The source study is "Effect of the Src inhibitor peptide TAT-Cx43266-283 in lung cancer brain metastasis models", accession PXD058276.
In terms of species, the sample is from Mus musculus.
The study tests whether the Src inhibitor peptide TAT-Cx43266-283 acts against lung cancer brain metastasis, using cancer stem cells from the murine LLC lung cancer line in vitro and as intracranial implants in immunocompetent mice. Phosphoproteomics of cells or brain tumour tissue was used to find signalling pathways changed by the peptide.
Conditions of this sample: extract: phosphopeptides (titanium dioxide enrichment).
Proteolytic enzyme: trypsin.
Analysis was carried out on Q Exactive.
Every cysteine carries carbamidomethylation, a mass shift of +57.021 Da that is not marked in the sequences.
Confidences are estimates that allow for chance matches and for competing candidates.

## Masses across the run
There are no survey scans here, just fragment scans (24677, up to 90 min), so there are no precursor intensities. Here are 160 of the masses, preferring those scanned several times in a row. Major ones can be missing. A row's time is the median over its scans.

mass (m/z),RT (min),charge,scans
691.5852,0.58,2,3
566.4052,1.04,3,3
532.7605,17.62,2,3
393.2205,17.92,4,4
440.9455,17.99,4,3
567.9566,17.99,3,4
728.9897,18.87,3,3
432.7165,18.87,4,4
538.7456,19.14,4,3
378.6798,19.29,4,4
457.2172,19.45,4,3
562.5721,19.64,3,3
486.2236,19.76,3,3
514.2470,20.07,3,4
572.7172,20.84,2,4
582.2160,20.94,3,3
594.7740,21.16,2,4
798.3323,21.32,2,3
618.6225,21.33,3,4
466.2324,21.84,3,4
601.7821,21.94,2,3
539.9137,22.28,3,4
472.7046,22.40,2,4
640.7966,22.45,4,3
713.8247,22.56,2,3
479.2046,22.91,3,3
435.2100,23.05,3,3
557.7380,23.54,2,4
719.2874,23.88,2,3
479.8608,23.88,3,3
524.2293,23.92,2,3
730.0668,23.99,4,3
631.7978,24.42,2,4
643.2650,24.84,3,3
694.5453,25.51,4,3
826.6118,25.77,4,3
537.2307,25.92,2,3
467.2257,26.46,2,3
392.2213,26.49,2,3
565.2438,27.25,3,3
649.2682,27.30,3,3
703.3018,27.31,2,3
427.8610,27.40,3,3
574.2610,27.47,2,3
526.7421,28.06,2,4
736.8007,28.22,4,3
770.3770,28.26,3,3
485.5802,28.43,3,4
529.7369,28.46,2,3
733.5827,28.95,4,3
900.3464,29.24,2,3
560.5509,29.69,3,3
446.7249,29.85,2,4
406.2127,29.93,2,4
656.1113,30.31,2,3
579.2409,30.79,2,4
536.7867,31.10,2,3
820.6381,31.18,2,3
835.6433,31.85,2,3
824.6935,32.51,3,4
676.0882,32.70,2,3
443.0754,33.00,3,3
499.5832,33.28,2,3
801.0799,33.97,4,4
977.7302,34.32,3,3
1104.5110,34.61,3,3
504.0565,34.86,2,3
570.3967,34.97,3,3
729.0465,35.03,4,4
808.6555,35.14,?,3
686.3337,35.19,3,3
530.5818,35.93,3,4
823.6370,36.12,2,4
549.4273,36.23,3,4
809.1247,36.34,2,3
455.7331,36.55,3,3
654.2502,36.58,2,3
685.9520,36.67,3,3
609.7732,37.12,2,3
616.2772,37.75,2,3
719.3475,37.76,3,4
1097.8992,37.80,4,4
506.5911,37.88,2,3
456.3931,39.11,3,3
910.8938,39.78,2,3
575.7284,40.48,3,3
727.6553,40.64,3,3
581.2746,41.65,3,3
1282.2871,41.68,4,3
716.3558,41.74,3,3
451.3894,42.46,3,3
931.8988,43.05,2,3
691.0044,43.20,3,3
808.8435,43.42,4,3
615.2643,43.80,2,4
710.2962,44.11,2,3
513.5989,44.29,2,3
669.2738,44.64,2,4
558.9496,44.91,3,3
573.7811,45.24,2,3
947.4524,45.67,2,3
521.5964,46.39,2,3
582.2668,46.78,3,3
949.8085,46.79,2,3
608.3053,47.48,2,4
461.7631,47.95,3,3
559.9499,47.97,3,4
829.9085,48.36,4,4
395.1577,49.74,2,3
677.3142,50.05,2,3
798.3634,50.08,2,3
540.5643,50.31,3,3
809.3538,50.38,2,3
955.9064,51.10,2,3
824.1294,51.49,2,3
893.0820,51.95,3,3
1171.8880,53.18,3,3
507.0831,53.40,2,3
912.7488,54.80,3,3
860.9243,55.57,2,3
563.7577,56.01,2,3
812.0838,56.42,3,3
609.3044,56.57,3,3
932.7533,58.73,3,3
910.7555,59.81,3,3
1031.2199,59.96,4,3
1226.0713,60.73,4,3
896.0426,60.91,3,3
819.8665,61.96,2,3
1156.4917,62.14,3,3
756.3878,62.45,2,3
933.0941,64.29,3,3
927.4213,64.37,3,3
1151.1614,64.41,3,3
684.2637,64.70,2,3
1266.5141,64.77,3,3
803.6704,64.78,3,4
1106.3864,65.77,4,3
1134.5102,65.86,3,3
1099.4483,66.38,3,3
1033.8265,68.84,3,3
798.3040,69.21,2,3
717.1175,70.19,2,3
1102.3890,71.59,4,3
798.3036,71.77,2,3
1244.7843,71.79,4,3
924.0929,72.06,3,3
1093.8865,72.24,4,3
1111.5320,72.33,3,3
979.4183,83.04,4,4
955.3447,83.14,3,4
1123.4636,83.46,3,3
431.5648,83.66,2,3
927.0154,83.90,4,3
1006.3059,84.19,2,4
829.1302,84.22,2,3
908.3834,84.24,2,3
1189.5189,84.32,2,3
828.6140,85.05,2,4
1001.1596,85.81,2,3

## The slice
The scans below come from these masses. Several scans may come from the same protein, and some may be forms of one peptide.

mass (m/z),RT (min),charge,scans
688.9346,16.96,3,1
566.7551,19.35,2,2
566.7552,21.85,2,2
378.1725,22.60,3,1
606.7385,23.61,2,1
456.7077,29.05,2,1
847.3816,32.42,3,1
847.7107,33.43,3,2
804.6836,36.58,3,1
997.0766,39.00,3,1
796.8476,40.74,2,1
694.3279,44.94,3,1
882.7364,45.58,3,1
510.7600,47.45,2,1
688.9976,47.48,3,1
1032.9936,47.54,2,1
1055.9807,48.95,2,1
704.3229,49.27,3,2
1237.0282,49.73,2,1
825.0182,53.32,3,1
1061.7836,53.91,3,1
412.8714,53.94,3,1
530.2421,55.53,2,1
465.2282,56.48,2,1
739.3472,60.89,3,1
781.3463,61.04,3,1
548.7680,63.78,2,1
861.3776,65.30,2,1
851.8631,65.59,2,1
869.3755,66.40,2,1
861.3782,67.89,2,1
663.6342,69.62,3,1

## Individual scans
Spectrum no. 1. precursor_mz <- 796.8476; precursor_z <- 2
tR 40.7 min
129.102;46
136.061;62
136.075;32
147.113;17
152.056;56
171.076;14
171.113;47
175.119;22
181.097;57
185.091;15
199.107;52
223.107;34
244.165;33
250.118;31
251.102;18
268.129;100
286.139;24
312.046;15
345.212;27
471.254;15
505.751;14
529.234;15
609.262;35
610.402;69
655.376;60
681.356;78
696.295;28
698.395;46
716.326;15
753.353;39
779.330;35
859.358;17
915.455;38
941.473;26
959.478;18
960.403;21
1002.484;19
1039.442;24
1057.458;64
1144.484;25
Interpretation: YSPTSPTYSPTS[+79.9663]PK
Assignment confidence: strong
Not ruled out: YSPTSPTYSPT[+79.9663]SPK [very weak]
These differ only in where the modification sits.
Identified fragments (top candidate):
- 129.102: y_1-H2O
- 136.075: Y immonium
- 147.113: y_1
- 223.107: a_2
- 244.165: y_2
- 251.102: b_2
- 268.129: int(SPT-H2O)
- 286.139: int(SPT)
- 529.234: y_9^2+
- 609.262: y_5
- 696.295: y_6
- 716.326: b_7-H2O
- 859.358: y_7
- 959.478: y_9-H3PO4
- 960.403: y_8
- 1039.442: y_9-H2O
- 1057.458: y_9
- 1144.484: y_10

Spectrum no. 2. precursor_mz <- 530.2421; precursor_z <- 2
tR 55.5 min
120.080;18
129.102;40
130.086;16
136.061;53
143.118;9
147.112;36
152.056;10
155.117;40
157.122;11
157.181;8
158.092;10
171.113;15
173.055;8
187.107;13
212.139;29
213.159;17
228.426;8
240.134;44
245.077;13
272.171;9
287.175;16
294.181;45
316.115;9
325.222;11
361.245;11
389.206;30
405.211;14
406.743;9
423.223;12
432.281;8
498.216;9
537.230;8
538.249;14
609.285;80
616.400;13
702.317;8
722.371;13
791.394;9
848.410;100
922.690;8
Interpretation: LGS[+79.9663]LADEFK
Assignment confidence: very strong
Not ruled out: none close
Identified fragments:
- 120.080: F immonium
- 129.102: y_1-H2O
- 130.086: y_1-NH3
- 143.118: a_2
- 147.112: y_1
- 171.113: b_2
- 240.134: b_3-H3PO4
- 245.077: int(DE)
- 294.181: y_2
- 316.115: int(ADE)
- 405.211: y_3-H2O
- 423.223: y_3
- 538.249: y_4
- 609.285: y_5
- 722.371: y_6
- 791.394: y_7-H3PO4
- 848.410: y_8-H3PO4

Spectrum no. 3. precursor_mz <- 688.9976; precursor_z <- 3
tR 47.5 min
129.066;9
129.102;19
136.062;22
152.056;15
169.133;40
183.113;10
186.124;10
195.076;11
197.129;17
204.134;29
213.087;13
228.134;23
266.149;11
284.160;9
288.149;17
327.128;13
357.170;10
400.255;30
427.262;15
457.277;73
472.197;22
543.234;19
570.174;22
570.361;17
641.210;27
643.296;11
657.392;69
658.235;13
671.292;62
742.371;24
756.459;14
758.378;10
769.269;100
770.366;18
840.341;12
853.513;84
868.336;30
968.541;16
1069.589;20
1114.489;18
Interpretation: RMS[+79.9663]DAQVQTDPVSIGPVGK
Assignment confidence: very strong
Not ruled out: none close
Identified fragments:
- 129.102: y_1-H2O
- 169.133: int(PV-CO)
- 186.124: y_2-H2O
- 197.129: int(PV)
- 204.134: y_2
- 213.087: int(DP)
- 228.134: int(QV)
- 266.149: int(PVS-H2O)
- 284.160: int(PVS)
- 288.149: b_2
- 357.170: b_3-H3PO4
- 400.255: y_4
- 427.262: y_9^2+
- 457.277: y_5
- 472.197: b_4-H3PO4
- 543.234: b_5-H3PO4
- 570.174: b_4
- 570.361: y_6
- 641.210: b_5
- 657.392: y_7
- 671.292: b_6-H3PO4
- 756.459: y_8
- 769.269: b_6
- 770.366: b_7-H3PO4
- 840.341: a_7
- 853.513: y_9
- 868.336: b_7
- 968.541: y_10
- 1069.589: y_11
- 1114.489: b_10-H3PO4

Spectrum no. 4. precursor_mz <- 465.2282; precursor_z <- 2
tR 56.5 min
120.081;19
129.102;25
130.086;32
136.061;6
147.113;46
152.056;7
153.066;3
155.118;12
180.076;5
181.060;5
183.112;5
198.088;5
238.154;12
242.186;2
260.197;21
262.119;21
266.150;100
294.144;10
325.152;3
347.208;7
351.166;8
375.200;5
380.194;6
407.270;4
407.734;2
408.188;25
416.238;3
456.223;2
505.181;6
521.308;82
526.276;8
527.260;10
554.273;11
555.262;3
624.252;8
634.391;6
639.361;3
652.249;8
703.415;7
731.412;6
Interpretation: QS[+79.9663]LGGFLK
Assignment confidence: very strong
Not ruled out: none close
Identified fragments:
- 120.081: F immonium
- 129.102: y_1-H2O
- 130.086: y_1-NH3
- 147.113: y_1
- 198.088: b_2-H3PO4
- 242.186: y_2-H2O
- 260.197: y_2
- 262.119: int(GGF)
- 375.200: int(LGGF)
- 416.238: prec-H3PO4^2+
- 456.223: prec-H2O^2+
- 505.181: b_5-H2O
- 521.308: y_5
- 634.391: y_6
- 652.249: b_6-H2O
- 703.415: y_7-H3PO4

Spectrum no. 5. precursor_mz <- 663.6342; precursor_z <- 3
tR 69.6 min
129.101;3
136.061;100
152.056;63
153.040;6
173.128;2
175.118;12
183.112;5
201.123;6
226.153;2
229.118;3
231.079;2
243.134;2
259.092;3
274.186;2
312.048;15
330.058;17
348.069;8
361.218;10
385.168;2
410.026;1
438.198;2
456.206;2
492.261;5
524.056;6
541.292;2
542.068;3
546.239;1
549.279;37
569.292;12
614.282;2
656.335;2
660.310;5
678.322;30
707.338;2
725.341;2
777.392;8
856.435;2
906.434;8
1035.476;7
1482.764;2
Interpretation: ASLS[+79.9663]DLSSLEEVEGMSVR
Assignment confidence: weak
Not ruled out: AS[+79.9663]LSDLSSLEEVEGMSVR [very weak]; ASLSDLSS[+79.9663]LEEVEGMSVR [very weak]; ASLSDLS[+79.9663]SLEEVEGMSVR [very weak]
These differ only in where the modification sits.
Identified fragments (top candidate):
- 175.118: y_1
- 274.186: y_2
- 361.218: y_3
- 456.206: b_5-H3PO4
- 492.261: y_4
- 549.279: y_5
- 569.292: b_6-H3PO4
- 660.310: y_6-H2O
- 678.322: y_6
- 777.392: y_7
- 856.435: b_9-H3PO4
- 906.434: y_8
- 1035.476: y_9

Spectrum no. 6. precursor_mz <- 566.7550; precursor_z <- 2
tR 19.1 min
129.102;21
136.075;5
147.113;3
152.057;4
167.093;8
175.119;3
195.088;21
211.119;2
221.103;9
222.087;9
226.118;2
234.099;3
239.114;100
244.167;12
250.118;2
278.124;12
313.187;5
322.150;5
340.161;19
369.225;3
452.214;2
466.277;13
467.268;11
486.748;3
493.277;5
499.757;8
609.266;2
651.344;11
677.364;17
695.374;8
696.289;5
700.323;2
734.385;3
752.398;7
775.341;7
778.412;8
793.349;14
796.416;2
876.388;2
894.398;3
Interpretation: THTPSPTS[+79.9663]PK
Assignment confidence: strong
Not ruled out: none close
Identified fragments:
- 129.102: y_1-H2O
- 147.113: y_1
- 211.119: a_2
- 221.103: b_2-H2O
- 239.114: b_2
- 244.167: y_2
- 313.187: y_3-H3PO4
- 322.150: b_3-H2O
- 340.161: b_3
- 609.266: y_5
- 695.374: y_7-H3PO4
- 696.289: y_6
- 775.341: y_7-H2O
- 793.349: y_7
- 796.416: y_8-H3PO4
- 876.388: y_8-H2O
- 894.398: y_8

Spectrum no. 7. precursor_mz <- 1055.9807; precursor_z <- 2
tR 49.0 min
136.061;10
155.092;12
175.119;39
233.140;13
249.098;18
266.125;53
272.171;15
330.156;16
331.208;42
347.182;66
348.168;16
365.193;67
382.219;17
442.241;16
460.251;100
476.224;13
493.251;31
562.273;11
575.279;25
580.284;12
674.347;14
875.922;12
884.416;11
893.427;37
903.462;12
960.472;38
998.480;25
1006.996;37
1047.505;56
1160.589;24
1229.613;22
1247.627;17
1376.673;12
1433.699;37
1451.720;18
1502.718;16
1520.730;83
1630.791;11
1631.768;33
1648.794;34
Interpretation: NLHQSGFS[+79.9663]LSGTQVDEGVR
Assignment confidence: strong
Not ruled out: none close
Identified fragments:
- 175.119: y_1
- 266.125: int(HQ)
- 331.208: y_3
- 347.182: b_3-H2O
- 348.168: b_3-NH3
- 365.193: b_3
- 442.241: y_4-H2O
- 460.251: y_4
- 476.224: b_4-NH3
- 493.251: b_4
- 562.273: b_5-H2O
- 575.279: y_5
- 580.284: b_5
- 674.347: y_6
- 893.427: y_17-H3PO4^2+
- 960.472: y_9
- 1006.996: prec-H3PO4^2+
- 1047.505: y_10
- 1160.589: y_11
- 1229.613: y_12-H3PO4
- 1376.673: y_13-H3PO4
- 1433.699: y_14-H3PO4
- 1520.730: y_15-H3PO4
- 1648.794: y_16-H3PO4

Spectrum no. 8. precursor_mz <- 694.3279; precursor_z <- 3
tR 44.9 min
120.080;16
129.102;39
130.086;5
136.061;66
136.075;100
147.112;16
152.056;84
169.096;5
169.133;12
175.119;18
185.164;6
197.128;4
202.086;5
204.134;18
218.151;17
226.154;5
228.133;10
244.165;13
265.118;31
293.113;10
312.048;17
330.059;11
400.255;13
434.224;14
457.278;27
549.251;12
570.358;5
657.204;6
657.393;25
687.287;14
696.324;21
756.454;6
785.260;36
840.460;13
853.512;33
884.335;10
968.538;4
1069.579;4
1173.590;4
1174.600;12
Compared with scan 3, the neutral mass is about 15.99 Da heavier. Recurring here: that scan's y_4, y_5, y_6, y_7, y_8, y_9, y_10 and y_11. Moved by the same mass: scan 3's b_5 to 657.204, b_6 to 785.260, b_7 to 884.335.
Interpretation: RM[+15.9949]S[+79.9663]DAQVQTDPVSIGPVGK
Assignment confidence: very strong
Not ruled out: none close
Identified fragments:
- 129.102: y_1-H2O
- 130.086: y_1-NH3
- 147.112: y_1
- 204.134: y_2
- 400.255: y_4
- 457.278: y_5
- 570.358: y_6
- 657.204: b_5
- 657.393: y_7
- 687.287: b_6-H3PO4
- 756.454: y_8
- 785.260: b_6
- 853.512: y_9
- 884.335: b_7
- 968.538: y_10
- 1069.579: y_11

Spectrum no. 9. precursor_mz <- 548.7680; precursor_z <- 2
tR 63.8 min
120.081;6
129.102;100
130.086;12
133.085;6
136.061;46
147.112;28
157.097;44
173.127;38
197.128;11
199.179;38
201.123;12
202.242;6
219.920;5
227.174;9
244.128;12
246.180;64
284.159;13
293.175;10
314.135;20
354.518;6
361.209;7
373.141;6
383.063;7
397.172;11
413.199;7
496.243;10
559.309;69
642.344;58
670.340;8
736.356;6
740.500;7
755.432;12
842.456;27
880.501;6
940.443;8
Interpretation: GVALS[+79.9663]LDDVK
Assignment confidence: moderate
Not ruled out: none close
Identified fragments:
- 129.102: a_2
- 130.086: y_1-NH3
- 147.112: y_1
- 157.097: b_2
- 246.180: y_2
- 361.209: y_3
- 842.456: y_8-H3PO4
- 940.443: y_8

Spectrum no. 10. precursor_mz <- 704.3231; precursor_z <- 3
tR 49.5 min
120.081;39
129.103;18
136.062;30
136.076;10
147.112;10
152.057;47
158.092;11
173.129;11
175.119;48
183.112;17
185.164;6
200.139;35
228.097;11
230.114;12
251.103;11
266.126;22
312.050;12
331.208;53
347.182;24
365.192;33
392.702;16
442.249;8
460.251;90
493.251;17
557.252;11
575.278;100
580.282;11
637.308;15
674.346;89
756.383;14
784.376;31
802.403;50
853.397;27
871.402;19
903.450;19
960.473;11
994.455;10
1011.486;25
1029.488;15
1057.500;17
Same neutral mass as scan 7, at another charge. A modification may sit on another residue here, which would move the fragments between the two sites. The peaks in common include that scan's b_4, b_5, y_1, y_3, y_4, y_5, y_6 and y_9.
Interpretation: NLHQSGFSLS[+79.9663]GTQVDEGVR
Assignment confidence: very strong
Not ruled out: none close
Identified fragments:
- 120.081: F immonium
- 158.092: y_1-NH3
- 175.119: y_1
- 200.139: a_2
- 230.114: int(TQ)
- 266.126: int(HQ)
- 331.208: y_3
- 347.182: b_3-H2O
- 365.192: b_3
- 392.702: y_7-H2O^2+
- 460.251: y_4
- 493.251: b_4
- 575.278: y_5
- 580.282: b_5
- 637.308: b_6
- 674.346: y_6
- 756.383: a_7
- 784.376: b_7
- 802.403: y_7
- 853.397: b_8-H2O
- 871.402: b_8
- 903.450: y_8
- 960.473: y_9
- 1029.488: y_10-H3PO4

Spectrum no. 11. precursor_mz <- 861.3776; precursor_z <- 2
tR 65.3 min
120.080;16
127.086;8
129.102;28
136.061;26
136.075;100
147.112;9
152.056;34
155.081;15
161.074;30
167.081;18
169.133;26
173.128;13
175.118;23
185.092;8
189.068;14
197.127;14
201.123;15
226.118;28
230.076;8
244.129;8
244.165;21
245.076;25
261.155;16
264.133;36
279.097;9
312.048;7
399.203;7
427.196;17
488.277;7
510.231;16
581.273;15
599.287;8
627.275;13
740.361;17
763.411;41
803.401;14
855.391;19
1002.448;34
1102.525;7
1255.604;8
Interpretation: GMYDGPVFDLTTT[+79.9663]PK
Assignment confidence: moderate
Not ruled out: GMYDGPVFDLTT[+79.9663]TPK [very weak]; GMYDGPVFDLT[+79.9663]TTPK [very weak]
These differ only in where the modification sits.
Identified fragments (top candidate):
- 120.080: F immonium
- 129.102: y_1-H2O
- 136.075: Y immonium
- 147.112: y_1
- 161.074: a_2
- 189.068: b_2
- 244.165: y_2
- 627.275: y_5
- 740.361: y_6
- 855.391: y_7
- 1002.448: y_8
- 1255.604: y_11

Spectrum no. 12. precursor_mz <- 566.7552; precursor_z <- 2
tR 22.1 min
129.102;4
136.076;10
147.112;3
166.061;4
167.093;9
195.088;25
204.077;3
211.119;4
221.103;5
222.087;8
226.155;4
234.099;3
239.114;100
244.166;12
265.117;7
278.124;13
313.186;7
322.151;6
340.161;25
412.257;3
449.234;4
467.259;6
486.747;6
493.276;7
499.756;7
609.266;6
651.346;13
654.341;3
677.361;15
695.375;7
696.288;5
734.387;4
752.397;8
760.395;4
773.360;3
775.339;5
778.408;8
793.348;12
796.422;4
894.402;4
Same precursor as scan 6, but 3 min later. The peaks in common include that scan's b_2, b_3, y_1, y_2, y_5, y_6, y_7 and y_8.
Interpretation: THTPSPTS[+79.9663]PK
Assignment confidence: strong
Not ruled out: none close
Identified fragments:
- 129.102: y_1-H2O
- 147.112: y_1
- 211.119: a_2
- 221.103: b_2-H2O
- 226.155: y_2-H2O
- 239.114: b_2
- 244.166: y_2
- 313.186: y_3-H3PO4
- 322.151: b_3-H2O
- 340.161: b_3
- 609.266: y_5
- 695.375: y_7-H3PO4
- 696.288: y_6
- 775.339: y_7-H2O
- 793.348: y_7
- 796.422: y_8-H3PO4
- 894.402: y_8

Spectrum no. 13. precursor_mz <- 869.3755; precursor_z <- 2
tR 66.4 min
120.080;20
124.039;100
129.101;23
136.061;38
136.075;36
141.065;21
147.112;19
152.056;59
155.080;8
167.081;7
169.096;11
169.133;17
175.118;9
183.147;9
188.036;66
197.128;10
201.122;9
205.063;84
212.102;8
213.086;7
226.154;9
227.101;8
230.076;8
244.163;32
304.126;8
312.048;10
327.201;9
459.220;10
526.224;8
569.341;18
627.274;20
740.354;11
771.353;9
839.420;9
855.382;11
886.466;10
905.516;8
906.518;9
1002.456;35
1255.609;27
Interpretation: GM[+15.9949]YDGPVFDLTTT[+79.9663]PK
Assignment confidence: strong
Not ruled out: none close
Identified fragments:
- 120.080: F immonium
- 129.101: y_1-H2O
- 136.075: Y immonium
- 141.065: b_2-CH4SO
- 147.112: y_1
- 205.063: b_2
- 226.154: y_2-H2O
- 244.163: y_2
- 304.126: b_3-CH4SO
- 327.201: y_3-H3PO4
- 459.220: int(PVFD)
- 526.224: y_4
- 627.274: y_5
- 740.354: y_6
- 855.382: y_7
- 1002.456: y_8
- 1255.609: y_11

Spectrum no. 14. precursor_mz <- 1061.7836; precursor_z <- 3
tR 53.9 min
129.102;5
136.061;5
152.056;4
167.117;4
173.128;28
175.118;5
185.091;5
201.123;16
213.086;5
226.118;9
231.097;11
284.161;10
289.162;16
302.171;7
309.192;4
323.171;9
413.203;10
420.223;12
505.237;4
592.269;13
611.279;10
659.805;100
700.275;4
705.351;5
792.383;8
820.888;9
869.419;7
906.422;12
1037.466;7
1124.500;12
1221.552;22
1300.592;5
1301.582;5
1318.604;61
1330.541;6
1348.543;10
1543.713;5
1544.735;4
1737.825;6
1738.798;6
Interpretation: SLTEMSSDFGHSS[+79.9663]PPPQPPSMNSLSSENR
Assignment confidence: weak
Not ruled out: SLTEMS[+79.9663]SDFGHSSPPPQPPSMNSLSSENR [very weak]; SLTEMSS[+79.9663]DFGHSSPPPQPPSMNSLSSENR [very weak]; SLTEMSSDFGHS[+79.9663]SPPPQPPSMNSLSSENR [very weak]
These differ only in where the modification sits.
Identified fragments (top candidate):
- 173.128: a_2
- 175.118: y_1
- 185.091: int(PS)
- 201.123: b_2
- 213.086: int(TE-H2O)
- 226.118: int(PQ)
- 231.097: int(TE)
- 284.161: b_3-H2O
- 289.162: y_2
- 302.171: b_3
- 323.171: int(PPQ)
- 413.203: b_4-H2O
- 420.223: int(PPPQ)
- 505.237: y_4
- 592.269: y_5
- 611.279: y_11^2+
- 659.805: y_12^2+
- 705.351: y_6
- 792.383: y_7
- 820.888: y_15^2+
- 869.419: y_16^2+
- 906.422: y_8
- 1037.466: y_9
- 1124.500: y_10
- 1221.552: y_11
- 1300.592: y_12-H2O
- 1301.582: y_12-NH3
- 1318.604: y_12
- 1348.543: b_13-H3PO4
- 1543.713: y_14
- 1737.825: y_16

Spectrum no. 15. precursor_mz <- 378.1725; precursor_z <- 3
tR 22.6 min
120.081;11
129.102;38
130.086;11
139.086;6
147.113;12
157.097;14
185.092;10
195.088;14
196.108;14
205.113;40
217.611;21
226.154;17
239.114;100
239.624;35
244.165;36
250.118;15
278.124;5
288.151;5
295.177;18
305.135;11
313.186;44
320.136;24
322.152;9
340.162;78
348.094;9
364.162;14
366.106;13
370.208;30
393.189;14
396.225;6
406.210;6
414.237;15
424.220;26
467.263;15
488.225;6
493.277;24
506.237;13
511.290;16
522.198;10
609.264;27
Same neutral mass as scan 12, at another charge and at about the same time. Shared peaks include scan 12's b_2, b_3, y_1, y_2 and y_5.
Interpretation: THTPSPTS[+79.9663]PK
Assignment confidence: very strong
Not ruled out: none close
Identified fragments:
- 129.102: y_1-H2O
- 130.086: y_1-NH3
- 147.113: y_1
- 157.097: y_3-H3PO4^2+
- 185.092: int(PS)
- 226.154: y_2-H2O
- 239.114: b_2
- 244.165: y_2
- 305.135: y_5^2+
- 313.186: y_3-H3PO4
- 322.152: b_3-H2O
- 340.162: b_3
- 348.094: int(PTS[+79.9663]-H2O)
- 366.106: int(PTS[+79.9663])
- 414.237: y_4-H3PO4
- 506.237: b_5-H2O
- 511.290: y_5-H3PO4
- 609.264: y_5

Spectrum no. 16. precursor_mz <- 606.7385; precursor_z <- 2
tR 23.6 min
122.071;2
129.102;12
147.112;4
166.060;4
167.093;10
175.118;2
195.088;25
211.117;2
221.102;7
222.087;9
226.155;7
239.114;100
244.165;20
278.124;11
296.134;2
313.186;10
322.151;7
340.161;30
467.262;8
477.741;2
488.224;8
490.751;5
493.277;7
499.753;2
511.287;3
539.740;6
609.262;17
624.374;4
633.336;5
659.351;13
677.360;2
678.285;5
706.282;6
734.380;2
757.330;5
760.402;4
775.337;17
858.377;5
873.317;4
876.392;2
Relative to scan 12, the neutral mass is about 79.97 Da heavier. Recurring here: scan 12's b_2, b_3, y_1, y_2 and y_5. Moved by the same mass: scan 12's y_7 to 873.317.
Interpretation: THTPS[+79.9663]PTS[+79.9663]PK
Assignment confidence: very strong
Not ruled out: none close
Identified fragments:
- 129.102: y_1-H2O
- 147.112: y_1
- 211.117: a_2
- 221.102: b_2-H2O
- 226.155: y_2-H2O
- 239.114: b_2
- 244.165: y_2
- 296.134: y_5-H2O^2+
- 313.186: y_3-H3PO4
- 322.151: b_3-H2O
- 340.161: b_3
- 511.287: y_5-H3PO4
- 609.262: y_5
- 678.285: y_6-H3PO4
- 775.337: y_7-H3PO4
- 873.317: y_7
- 876.392: y_8-H3PO4

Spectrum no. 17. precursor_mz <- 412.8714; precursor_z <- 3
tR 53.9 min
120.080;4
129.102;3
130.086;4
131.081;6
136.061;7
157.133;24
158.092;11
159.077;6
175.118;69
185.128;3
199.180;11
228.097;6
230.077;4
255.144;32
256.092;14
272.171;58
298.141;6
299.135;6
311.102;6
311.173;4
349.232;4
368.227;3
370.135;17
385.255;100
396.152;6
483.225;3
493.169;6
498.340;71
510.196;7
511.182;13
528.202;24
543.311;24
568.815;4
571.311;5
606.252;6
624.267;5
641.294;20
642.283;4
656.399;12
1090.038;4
Interpretation: SAS[+79.9663]ADNLILPR
Assignment confidence: strong
Not ruled out: S[+79.9663]ASADNLILPR [very weak]
These differ only in where the modification sits.
Identified fragments (top candidate):
- 131.081: a_2
- 158.092: y_1-NH3
- 159.077: b_2
- 175.118: y_1
- 228.097: b_3-H3PO4
- 230.077: int(DN)
- 255.144: y_2-NH3
- 272.171: y_2
- 299.135: b_4-H3PO4
- 368.227: y_3-NH3
- 385.255: y_3
- 498.340: y_4
- 528.202: b_6-H3PO4
- 641.294: b_7-H3PO4

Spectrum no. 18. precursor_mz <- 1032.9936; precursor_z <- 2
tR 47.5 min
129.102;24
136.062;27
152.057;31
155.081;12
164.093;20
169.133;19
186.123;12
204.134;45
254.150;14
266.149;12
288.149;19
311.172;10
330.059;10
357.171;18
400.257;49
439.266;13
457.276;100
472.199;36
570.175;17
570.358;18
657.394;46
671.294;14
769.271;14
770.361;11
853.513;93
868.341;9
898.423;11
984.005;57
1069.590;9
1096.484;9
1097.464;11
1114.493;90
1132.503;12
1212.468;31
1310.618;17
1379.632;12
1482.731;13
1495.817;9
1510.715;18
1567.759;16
The same neutral mass as scan 3, at another charge and at about the same time. Recurring here: scan 3's b_7, y_2, y_4, y_5, y_6, y_7, y_9 and y_11.
Interpretation: RMS[+79.9663]DAQVQTDPVSIGPVGK
Assignment confidence: very strong
Not ruled out: none close
Identified fragments:
- 129.102: y_1-H2O
- 155.081: int(GP)
- 186.123: y_2-H2O
- 204.134: y_2
- 254.150: int(GPV)
- 288.149: b_2
- 311.172: int(GPVG)
- 357.171: b_3-H3PO4
- 400.257: y_4
- 457.276: y_5
- 472.199: b_4-H3PO4
- 570.175: b_4
- 570.358: y_6
- 657.394: y_7
- 671.294: b_6-H3PO4
- 769.271: b_6
- 770.361: b_7-H3PO4
- 853.513: y_9
- 868.341: b_7
- 898.423: b_8-H3PO4
- 984.005: prec-H3PO4^2+
- 1069.590: y_11
- 1114.493: b_10-H3PO4
- 1212.468: b_10
- 1310.618: b_12-H3PO4
- 1495.817: y_15
- 1510.715: b_14-H3PO4
- 1567.759: b_15-H3PO4

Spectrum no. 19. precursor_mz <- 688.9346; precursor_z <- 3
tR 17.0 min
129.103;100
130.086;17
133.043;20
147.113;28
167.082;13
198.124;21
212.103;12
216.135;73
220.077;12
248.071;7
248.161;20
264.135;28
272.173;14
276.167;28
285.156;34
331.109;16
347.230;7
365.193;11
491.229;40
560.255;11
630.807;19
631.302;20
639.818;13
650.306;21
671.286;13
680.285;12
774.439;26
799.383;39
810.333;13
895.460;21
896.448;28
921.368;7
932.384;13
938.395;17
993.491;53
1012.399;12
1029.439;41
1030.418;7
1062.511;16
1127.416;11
Interpretation: VQHNGNCQPNEES[+79.9663]PCSK
Assignment confidence: very strong
Not ruled out: none close
Identified fragments:
- 129.103: y_1-H2O
- 130.086: y_1-NH3
- 133.043: C(cam) immonium
- 147.113: y_1
- 216.135: y_2-H2O
- 365.193: b_3
- 491.229: y_4
- 560.255: y_5-H3PO4
- 650.306: b_6
- 810.333: b_7
- 921.368: b_8-NH3
- 932.384: y_8-H3PO4
- 938.395: b_8
- 1029.439: y_9-H3PO4
- 1127.416: y_9

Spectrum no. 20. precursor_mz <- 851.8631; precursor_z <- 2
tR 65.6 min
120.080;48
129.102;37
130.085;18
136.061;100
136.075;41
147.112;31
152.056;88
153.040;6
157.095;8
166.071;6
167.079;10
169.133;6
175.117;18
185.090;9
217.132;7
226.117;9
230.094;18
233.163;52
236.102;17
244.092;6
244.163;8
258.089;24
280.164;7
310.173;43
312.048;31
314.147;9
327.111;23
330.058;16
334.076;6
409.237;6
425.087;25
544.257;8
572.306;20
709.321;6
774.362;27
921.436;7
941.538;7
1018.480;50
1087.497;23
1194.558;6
Interpretation: FIPCS[+79.9663]PFSDYVYK
Assignment confidence: very strong
Not ruled out: none close
Identified fragments:
- 120.080: F immonium
- 129.102: y_1-H2O
- 130.085: y_1-NH3
- 136.075: Y immonium
- 147.112: y_1
- 230.094: int(PC-CO)
- 233.163: a_2
- 258.089: int(PC)
- 310.173: y_2
- 409.237: y_3
- 425.087: int(PCS[+79.9663])
- 544.257: y_9-H3PO4^2+
- 572.306: y_4
- 774.362: y_6
- 921.436: y_7
- 1018.480: y_8
- 1087.497: y_9-H3PO4

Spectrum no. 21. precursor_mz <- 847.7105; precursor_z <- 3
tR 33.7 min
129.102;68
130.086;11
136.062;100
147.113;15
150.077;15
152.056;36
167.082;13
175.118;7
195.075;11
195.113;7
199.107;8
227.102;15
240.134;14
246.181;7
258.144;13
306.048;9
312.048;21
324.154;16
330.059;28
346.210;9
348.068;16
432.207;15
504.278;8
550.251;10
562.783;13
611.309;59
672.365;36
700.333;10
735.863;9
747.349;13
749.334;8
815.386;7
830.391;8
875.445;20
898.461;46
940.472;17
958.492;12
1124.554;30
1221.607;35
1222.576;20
Interpretation: KTS[+79.9663]N[+0.9840]S[+79.9663]VEKTPSPPEPEPAGTAQK
Assignment confidence: weak
Not ruled out: KTSNSVEKT[+79.9663]PS[+79.9663]PPEPEPAGTAQK isolated at M+1 [very weak]; KTSNS[+79.9663]VEKT[+79.9663]PSPPEPEPAGTAQK isolated at M+1 [very weak]; KTS[+79.9663]NSVEKT[+79.9663]PSPPEPEPAGTAQK isolated at M+1 [very weak]
Identified fragments (top candidate):
- 129.102: y_1-H2O
- 130.086: y_1-NH3
- 147.113: y_1
- 258.144: y_2-NH3
- 324.154: int(PPE)
- 346.210: y_3
- 504.278: y_5
- 550.251: int(PPEPE)
- 562.783: y_11^2+
- 611.309: y_12^2+
- 672.365: y_7
- 898.461: y_9
- 1124.554: y_11
- 1221.607: y_12

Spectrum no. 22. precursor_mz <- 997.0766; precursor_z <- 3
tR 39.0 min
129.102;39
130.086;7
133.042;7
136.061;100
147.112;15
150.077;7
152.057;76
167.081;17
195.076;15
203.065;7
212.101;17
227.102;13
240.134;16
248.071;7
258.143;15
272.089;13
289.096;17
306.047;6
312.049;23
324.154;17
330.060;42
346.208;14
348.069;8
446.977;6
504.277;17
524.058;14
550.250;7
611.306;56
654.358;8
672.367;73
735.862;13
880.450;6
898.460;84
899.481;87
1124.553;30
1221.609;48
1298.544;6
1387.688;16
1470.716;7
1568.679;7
Interpretation: DSSCQTSNSVEKT[+79.9663]PS[+79.9663]PPEPEPAGTAQK
Assignment confidence: very weak
Not ruled out: DSS[+79.9663]CQTSNSVEKTPS[+79.9663]PPEPEPAGTAQK [very weak]; DSSCQTS[+79.9663]NSVEKTPS[+79.9663]PPEPEPAGTAQK [very weak]; DSSCQTSNS[+79.9663]VEKTPS[+79.9663]PPEPEPAGTAQK [very weak]
These differ only in where the modification sits.
Identified fragments (top candidate):
- 129.102: y_1-H2O
- 130.086: y_1-NH3
- 133.042: C(cam) immonium
- 147.112: y_1
- 203.065: b_2
- 227.102: int(PE)
- 248.071: int(SC)
- 258.143: y_2-NH3
- 272.089: b_3-H2O
- 289.096: int(CQ)
- 324.154: int(PPE)
- 346.208: y_3
- 504.277: y_5
- 550.250: int(PPEPE)
- 611.306: y_12^2+
- 654.358: y_7-H2O
- 672.367: y_7
- 880.450: y_9-H2O
- 898.460: y_9
- 1124.553: y_11
- 1221.609: y_12
- 1387.688: y_14-H3PO4

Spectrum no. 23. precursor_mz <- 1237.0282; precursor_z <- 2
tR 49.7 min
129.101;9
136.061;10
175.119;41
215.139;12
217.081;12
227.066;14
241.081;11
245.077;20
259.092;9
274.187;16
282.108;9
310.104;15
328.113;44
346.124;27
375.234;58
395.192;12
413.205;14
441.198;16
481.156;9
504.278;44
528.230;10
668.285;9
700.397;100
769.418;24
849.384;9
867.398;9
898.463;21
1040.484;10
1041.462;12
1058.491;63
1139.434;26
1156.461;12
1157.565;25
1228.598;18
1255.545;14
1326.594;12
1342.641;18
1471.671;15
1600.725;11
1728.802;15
Interpretation: EDTLSTGAEENAVCES[+79.9663]PVETVR
Assignment confidence: very strong
Not ruled out: none close
Identified fragments:
- 175.119: y_1
- 215.139: int(TL)
- 217.081: a_2
- 227.066: b_2-H2O
- 241.081: int(EE-H2O)
- 245.077: b_2
- 259.092: int(EE)
- 274.187: y_2
- 328.113: b_3-H2O
- 346.124: b_3
- 375.234: y_3
- 441.198: b_4-H2O
- 504.278: y_4
- 528.230: b_5-H2O
- 700.397: y_6
- 769.418: y_7-H3PO4
- 849.384: y_7-H2O
- 867.398: y_7
- 898.463: y_8-H3PO4
- 1058.491: y_9-H3PO4
- 1139.434: y_9-NH3
- 1156.461: y_9
- 1157.565: y_10-H3PO4
- 1228.598: y_11-H3PO4
- 1255.545: y_10
- 1342.641: y_12-H3PO4
- 1471.671: y_13-H3PO4
- 1600.725: y_14-H3PO4
- 1728.802: y_16-H3PO4

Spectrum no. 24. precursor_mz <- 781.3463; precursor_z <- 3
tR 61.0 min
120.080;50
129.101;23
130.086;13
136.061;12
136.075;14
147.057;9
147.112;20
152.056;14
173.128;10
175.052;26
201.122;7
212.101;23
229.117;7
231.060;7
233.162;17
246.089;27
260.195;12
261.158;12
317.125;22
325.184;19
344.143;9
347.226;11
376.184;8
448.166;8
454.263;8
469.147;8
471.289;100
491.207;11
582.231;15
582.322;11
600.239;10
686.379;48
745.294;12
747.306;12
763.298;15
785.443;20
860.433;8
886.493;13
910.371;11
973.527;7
Interpretation: YS[+79.9663]SCSTIFLDDSTVSQPNLK
Assignment confidence: very weak
Not ruled out: YSSCS[+79.9663]TIFLDDSTVSQPNLK [very weak]; YSS[+79.9663]CSTIFLDDSTVSQPNLK [very weak]; YSSCST[+79.9663]IFLDDSTVSQPNLK [very weak]
These differ only in where the modification sits.
Identified fragments (top candidate):
- 120.080: F immonium
- 129.101: y_1-H2O
- 130.086: y_1-NH3
- 136.075: Y immonium
- 147.112: y_1
- 173.128: int(TV-CO)
- 201.122: int(TV)
- 212.101: int(PN)
- 229.117: int(LD)
- 231.060: int(DD)
- 233.162: int(IF-CO)
- 260.195: y_2
- 261.158: int(IF)
- 325.184: int(PNL)
- 344.143: int(LDD)
- 376.184: int(FLD)
- 454.263: y_4-NH3
- 471.289: y_4
- 491.207: int(FLDD)
- 582.322: y_5-NH3
- 686.379: y_6
- 785.443: y_7
- 886.493: y_8
- 973.527: y_9

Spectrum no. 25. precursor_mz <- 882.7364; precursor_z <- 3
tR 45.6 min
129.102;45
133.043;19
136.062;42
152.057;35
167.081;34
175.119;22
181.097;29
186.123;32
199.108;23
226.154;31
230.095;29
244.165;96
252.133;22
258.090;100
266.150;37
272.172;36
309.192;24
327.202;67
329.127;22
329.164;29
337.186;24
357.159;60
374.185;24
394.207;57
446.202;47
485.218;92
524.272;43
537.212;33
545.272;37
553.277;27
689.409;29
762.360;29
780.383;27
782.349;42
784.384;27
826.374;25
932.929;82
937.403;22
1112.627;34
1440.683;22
Interpretation: EPAPCVQPPTVEANAMQTGDKT[+79.9663]PK
Assignment confidence: weak
Not ruled out: none close
Identified fragments:
- 129.102: y_1-H2O
- 133.043: C(cam) immonium
- 199.108: a_2
- 226.154: y_2-H2O
- 244.165: y_2
- 266.150: int(PAP)
- 327.202: y_3-H3PO4
- 329.127: int(APC)
- 357.159: int(PCV)
- 485.218: int(PCVQ)
- 524.272: int(PPTVE)
- 537.212: b_5-H2O
- 553.277: y_4
- 782.349: b_7
- 826.374: y_7
- 932.929: y_17^2+
- 937.403: y_8-NH3

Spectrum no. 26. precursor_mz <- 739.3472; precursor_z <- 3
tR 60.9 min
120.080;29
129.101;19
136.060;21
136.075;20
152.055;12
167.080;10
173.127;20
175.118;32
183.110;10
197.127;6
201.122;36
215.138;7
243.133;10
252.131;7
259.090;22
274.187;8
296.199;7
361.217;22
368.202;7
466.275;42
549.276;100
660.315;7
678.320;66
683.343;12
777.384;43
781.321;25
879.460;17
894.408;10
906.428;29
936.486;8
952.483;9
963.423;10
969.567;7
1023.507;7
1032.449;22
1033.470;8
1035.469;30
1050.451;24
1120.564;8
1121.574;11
Interpretation: ARAS[+79.9663]LSDLSSLEEVEGMSVR
Assignment confidence: moderate
Not ruled out: ARASLS[+79.9663]DLSSLEEVEGMSVR [very weak]
These differ only in where the modification sits.
Identified fragments (top candidate):
- 173.127: int(LS-CO)
- 175.118: y_1
- 183.110: int(LS-H2O)
- 201.122: int(LS)
- 215.138: int(LE-CO)
- 243.133: int(LE)
- 259.090: int(EE)
- 274.187: y_2
- 361.217: y_3
- 368.202: b_4-H3PO4
- 549.276: y_5
- 660.315: y_6-H2O
- 678.320: y_6
- 683.343: b_7-H3PO4
- 777.384: y_7
- 781.321: b_7
- 894.408: b_8
- 906.428: y_8
- 963.423: b_9-H2O
- 1035.469: y_9
- 1050.451: b_10-H2O

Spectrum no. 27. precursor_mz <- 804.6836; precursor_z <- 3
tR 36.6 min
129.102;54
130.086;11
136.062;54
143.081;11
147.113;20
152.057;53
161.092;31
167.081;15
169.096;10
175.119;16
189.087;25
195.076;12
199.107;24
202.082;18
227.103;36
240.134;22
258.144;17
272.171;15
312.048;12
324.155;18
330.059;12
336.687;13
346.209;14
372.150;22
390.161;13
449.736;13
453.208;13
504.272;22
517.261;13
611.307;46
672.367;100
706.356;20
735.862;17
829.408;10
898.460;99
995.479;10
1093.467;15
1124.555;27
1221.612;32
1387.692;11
Interpretation: TSNSVEKT[+79.9663]PS[+79.9663]PPEPEPAGTAQK
Assignment confidence: moderate
Not ruled out: TSNS[+79.9663]VEKTPS[+79.9663]PPEPEPAGTAQK [very weak]
These differ only in where the modification sits.
Identified fragments (top candidate):
- 129.102: y_1-H2O
- 130.086: y_1-NH3
- 147.113: y_1
- 161.092: a_2
- 169.096: int(PA)
- 189.087: b_2
- 199.107: int(PE-CO)
- 202.082: int(SN)
- 227.103: int(PE)
- 258.144: y_2-NH3
- 324.155: int(PPE)
- 336.687: y_7^2+
- 346.209: y_3
- 372.150: b_4-H2O
- 390.161: b_4
- 449.736: y_9^2+
- 504.272: y_5
- 611.307: y_12^2+
- 672.367: y_7
- 829.408: b_8-H3PO4
- 898.460: y_9
- 1124.555: y_11
- 1221.612: y_12
- 1387.692: y_14-H3PO4

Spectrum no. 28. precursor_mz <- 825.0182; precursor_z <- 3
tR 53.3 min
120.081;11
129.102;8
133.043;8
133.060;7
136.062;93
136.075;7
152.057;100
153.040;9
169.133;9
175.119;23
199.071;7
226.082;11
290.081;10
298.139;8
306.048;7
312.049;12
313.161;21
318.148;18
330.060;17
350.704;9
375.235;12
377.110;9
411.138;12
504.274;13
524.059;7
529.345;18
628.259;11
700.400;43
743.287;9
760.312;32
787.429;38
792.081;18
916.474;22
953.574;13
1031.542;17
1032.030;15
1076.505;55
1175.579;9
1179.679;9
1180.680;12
The same neutral mass as scan 23, in a different charge state, but 4 min later. A modification may sit on another residue here, which would move the fragments between the two sites. Recurring here: scan 23's y_1, y_3, y_4 and y_6.
Interpretation: EDTLS[+79.9663]TGAEENAVCESPVETVR
Assignment confidence: weak
Not ruled out: EDT[+79.9663]LSTGAEENAVCESPVETVR [very weak]; EDTLST[+79.9663]GAEENAVCESPVETVR [very weak]
These differ only in where the modification sits.
Identified fragments (top candidate):
- 133.043: C(cam) immonium
- 175.119: y_1
- 350.704: y_6^2+
- 375.235: y_3
- 377.110: int(CES)
- 504.274: y_4
- 700.400: y_6
- 787.429: y_7
- 916.474: y_8
- 1076.505: y_9
- 1175.579: y_10

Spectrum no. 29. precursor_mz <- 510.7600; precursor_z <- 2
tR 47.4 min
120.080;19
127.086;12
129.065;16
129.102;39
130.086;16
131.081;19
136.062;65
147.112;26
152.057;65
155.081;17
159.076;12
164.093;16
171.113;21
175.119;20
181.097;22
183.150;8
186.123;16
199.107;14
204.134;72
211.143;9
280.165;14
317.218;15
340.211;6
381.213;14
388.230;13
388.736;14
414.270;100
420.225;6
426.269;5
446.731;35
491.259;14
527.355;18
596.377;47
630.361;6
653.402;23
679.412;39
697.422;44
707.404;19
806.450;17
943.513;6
Interpretation: AGPTS[+79.9663]LPLGK
Assignment confidence: strong
Not ruled out: none close
Identified fragments:
- 127.086: int(GP-CO)
- 129.065: b_2
- 129.102: y_1-H2O
- 130.086: y_1-NH3
- 147.112: y_1
- 155.081: int(GP)
- 171.113: int(LG)
- 181.097: int(PT-H2O)
- 183.150: int(LP-CO)
- 186.123: y_2-H2O
- 199.107: int(PT)
- 204.134: y_2
- 211.143: int(LP)
- 317.218: y_3
- 414.270: y_4
- 446.731: y_8^2+
- 527.355: y_5
- 596.377: y_6-H3PO4
- 697.422: y_7-H3PO4

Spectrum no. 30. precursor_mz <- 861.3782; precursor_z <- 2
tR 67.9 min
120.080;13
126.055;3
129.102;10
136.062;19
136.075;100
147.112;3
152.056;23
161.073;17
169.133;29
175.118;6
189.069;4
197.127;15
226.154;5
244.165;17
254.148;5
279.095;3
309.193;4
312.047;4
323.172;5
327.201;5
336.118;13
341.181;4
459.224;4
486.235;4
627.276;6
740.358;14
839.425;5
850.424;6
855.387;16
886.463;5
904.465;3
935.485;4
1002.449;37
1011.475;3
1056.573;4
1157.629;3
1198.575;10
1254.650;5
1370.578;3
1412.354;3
Compared with scan 13, this peptide measures about 15.99 Da lighter. Shared peaks include that scan's y_1, y_2, y_5, y_6, y_7 and y_8. Shifted by that mass: that scan's b_2 to 189.069.
Interpretation: GMYDGPVFDLTTT[+79.9663]PK
Assignment confidence: strong
Not ruled out: none close
Identified fragments:
- 120.080: F immonium
- 129.102: y_1-H2O
- 136.075: Y immonium
- 147.112: y_1
- 161.073: a_2
- 169.133: int(PV-CO)
- 189.069: b_2
- 197.127: int(PV)
- 226.154: y_2-H2O
- 244.165: y_2
- 254.148: int(GPV)
- 279.095: int(YD)
- 327.201: y_3-H3PO4
- 336.118: int(YDG)
- 459.224: int(PVFD)
- 627.276: y_5
- 740.358: y_6
- 855.387: y_7
- 904.465: y_8-H3PO4
- 1002.449: y_8
- 1157.629: y_11-H3PO4
- 1198.575: y_10

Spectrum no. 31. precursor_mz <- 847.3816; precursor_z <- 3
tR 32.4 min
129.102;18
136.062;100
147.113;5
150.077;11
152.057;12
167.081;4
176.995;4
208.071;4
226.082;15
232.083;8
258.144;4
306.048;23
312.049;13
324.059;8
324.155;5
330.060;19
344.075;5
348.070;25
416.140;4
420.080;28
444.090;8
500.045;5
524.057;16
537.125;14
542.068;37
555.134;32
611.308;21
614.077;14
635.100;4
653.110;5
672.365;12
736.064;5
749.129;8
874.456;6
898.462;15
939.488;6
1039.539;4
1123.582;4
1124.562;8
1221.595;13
Interpretation: KTSNSVEKT[+79.9663]PS[+79.9663]PPEPEPAGTAQK
Assignment confidence: moderate
Not ruled out: none close
Identified fragments:
- 129.102: y_1-H2O
- 147.113: y_1
- 258.144: y_2-NH3
- 611.308: y_12^2+
- 672.365: y_7
- 874.456: b_8
- 898.462: y_9
- 1124.562: y_11
- 1221.595: y_12

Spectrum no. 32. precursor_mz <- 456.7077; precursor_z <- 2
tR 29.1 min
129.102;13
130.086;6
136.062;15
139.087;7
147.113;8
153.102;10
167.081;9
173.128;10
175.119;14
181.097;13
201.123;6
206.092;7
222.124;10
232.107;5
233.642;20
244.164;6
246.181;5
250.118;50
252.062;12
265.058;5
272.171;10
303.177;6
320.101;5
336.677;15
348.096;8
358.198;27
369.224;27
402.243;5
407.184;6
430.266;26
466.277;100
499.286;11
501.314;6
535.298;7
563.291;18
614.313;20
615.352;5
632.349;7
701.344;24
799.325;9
Interpretation: LSDS[+79.9663]PSVK
Assignment confidence: very strong
Not ruled out: none close
Identified fragments:
- 129.102: y_1-H2O
- 130.086: y_1-NH3
- 147.113: y_1
- 173.128: a_2
- 201.123: b_2
- 246.181: y_2
- 430.266: y_4
- 499.286: y_5-H3PO4
- 614.313: y_6-H3PO4
- 701.344: y_7-H3PO4
- 799.325: y_7

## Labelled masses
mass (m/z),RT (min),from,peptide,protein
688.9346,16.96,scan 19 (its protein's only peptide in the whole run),VQHNGNCQPNEES[+79.9663]PCSK,Srek1 (rests on one peptide)
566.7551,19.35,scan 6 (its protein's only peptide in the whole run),THTPSPTS[+79.9663]PK,Cap2 (rests on one peptide)
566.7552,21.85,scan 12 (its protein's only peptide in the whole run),THTPSPTS[+79.9663]PK,Cap2 (rests on one peptide)
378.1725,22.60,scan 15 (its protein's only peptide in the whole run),THTPSPTS[+79.9663]PK,Cap2 (rests on one peptide)
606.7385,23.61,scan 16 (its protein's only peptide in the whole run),THTPS[+79.9663]PTS[+79.9663]PK,Cap2 (rests on one peptide)
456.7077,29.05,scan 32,LSDS[+79.9663]PSVK,Poldip3
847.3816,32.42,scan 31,KTSNSVEKT[+79.9663]PS[+79.9663]PPEPEPAGTAQK (uncertain),"a variant or close relative of Bcas1, if the peptide is right"
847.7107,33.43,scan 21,KTS[+79.9663]N[+0.9840]S[+79.9663]VEKTPSPPEPEPAGTAQK (only a guess),"a variant or close relative of Bcas1, if the peptide is right"
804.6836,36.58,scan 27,TSNSVEKT[+79.9663]PS[+79.9663]PPEPEPAGTAQK (site uncertain),Bcas1
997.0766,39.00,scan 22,DSSCQTSNSVEKT[+79.9663]PS[+79.9663]PPEPEPAGTAQK (only a guess),"Bcas1, if the peptide is right"
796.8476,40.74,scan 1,YSPTSPTYSPTS[+79.9663]PK (site uncertain),Polr2a
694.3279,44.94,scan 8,RM[+15.9949]S[+79.9663]DAQVQTDPVSIGPVGK,Bcas1
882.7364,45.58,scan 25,EPAPCVQPPTVEANAMQTGDKT[+79.9663]PK (uncertain),"Bcas1, if the peptide is right"
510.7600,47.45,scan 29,AGPTS[+79.9663]LPLGK,Bcas1
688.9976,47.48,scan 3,RMS[+79.9663]DAQVQTDPVSIGPVGK,Bcas1
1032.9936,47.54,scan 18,RMS[+79.9663]DAQVQTDPVSIGPVGK,Bcas1
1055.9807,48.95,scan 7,NLHQSGFS[+79.9663]LSGTQVDEGVR,Dpysl3
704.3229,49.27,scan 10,NLHQSGFSLS[+79.9663]GTQVDEGVR,Dpysl3
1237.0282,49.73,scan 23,EDTLSTGAEENAVCES[+79.9663]PVETVR,Bcas1
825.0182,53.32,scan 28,EDTLS[+79.9663]TGAEENAVCESPVETVR (site uncertain),Bcas1
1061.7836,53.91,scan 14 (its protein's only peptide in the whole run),SLTEMSSDFGHSS[+79.9663]PPPQPPSMNSLSSENR (site uncertain),Cyld (rests on one peptide)
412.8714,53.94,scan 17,SAS[+79.9663]ADNLILPR (site uncertain),Ccny
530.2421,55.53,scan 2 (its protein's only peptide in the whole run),LGS[+79.9663]LADEFK,Xrcc6 (rests on one peptide)
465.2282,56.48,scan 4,QS[+79.9663]LGGFLK,Bcas1
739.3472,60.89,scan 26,ARAS[+79.9663]LSDLSSLEEVEGMSVR (site uncertain),Rnf34
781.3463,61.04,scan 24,YS[+79.9663]SCSTIFLDDSTVSQPNLK (site uncertain),Ccny
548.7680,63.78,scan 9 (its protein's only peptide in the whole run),GVALS[+79.9663]LDDVK (uncertain),"Asic1, if the peptide is right (rests on one peptide)"
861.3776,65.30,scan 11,GMYDGPVFDLTTT[+79.9663]PK (site uncertain),Dpysl3
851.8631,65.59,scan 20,FIPCS[+79.9663]PFSDYVYK,Dpysl3
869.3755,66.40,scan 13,GM[+15.9949]YDGPVFDLTTT[+79.9663]PK,Dpysl3
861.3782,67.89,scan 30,GMYDGPVFDLTTT[+79.9663]PK,Dpysl3
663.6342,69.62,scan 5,ASLS[+79.9663]DLSSLEEVEGMSVR (site uncertain),Rnf34

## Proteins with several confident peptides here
- Scans 3, 4, 8, 18, 23, 27, 28 and 29: 5 peptides of Breast carcinoma-amplified sequence 1 homolog (Bcas1, Q80YN3). These scans cover residues 410-419, 428-449, 516-537, 600-607 and 613-631 of its 633 residues. Scans 21, 22, 25 and 31 may belong here too.
- Scans 5 and 26: 2 peptides of E3 ubiquitin-protein ligase RNF34 (Rnf34, Q99KR6). These scans cover residues 255-274 of its 376 residues.
- Scans 7, 10, 11, 13, 20 and 30: 3 peptides of Dihydropyrimidinase-related protein 3 (Dpysl3, Q62188). These scans cover residues 468-480, 497-511 and 532-550 of its 570 residues.
- Scans 17 and 24: 2 peptides of Cyclin-Y (Ccny, Q8BGU5). These scans cover residues 98-117 and 324-334 of its 341 residues.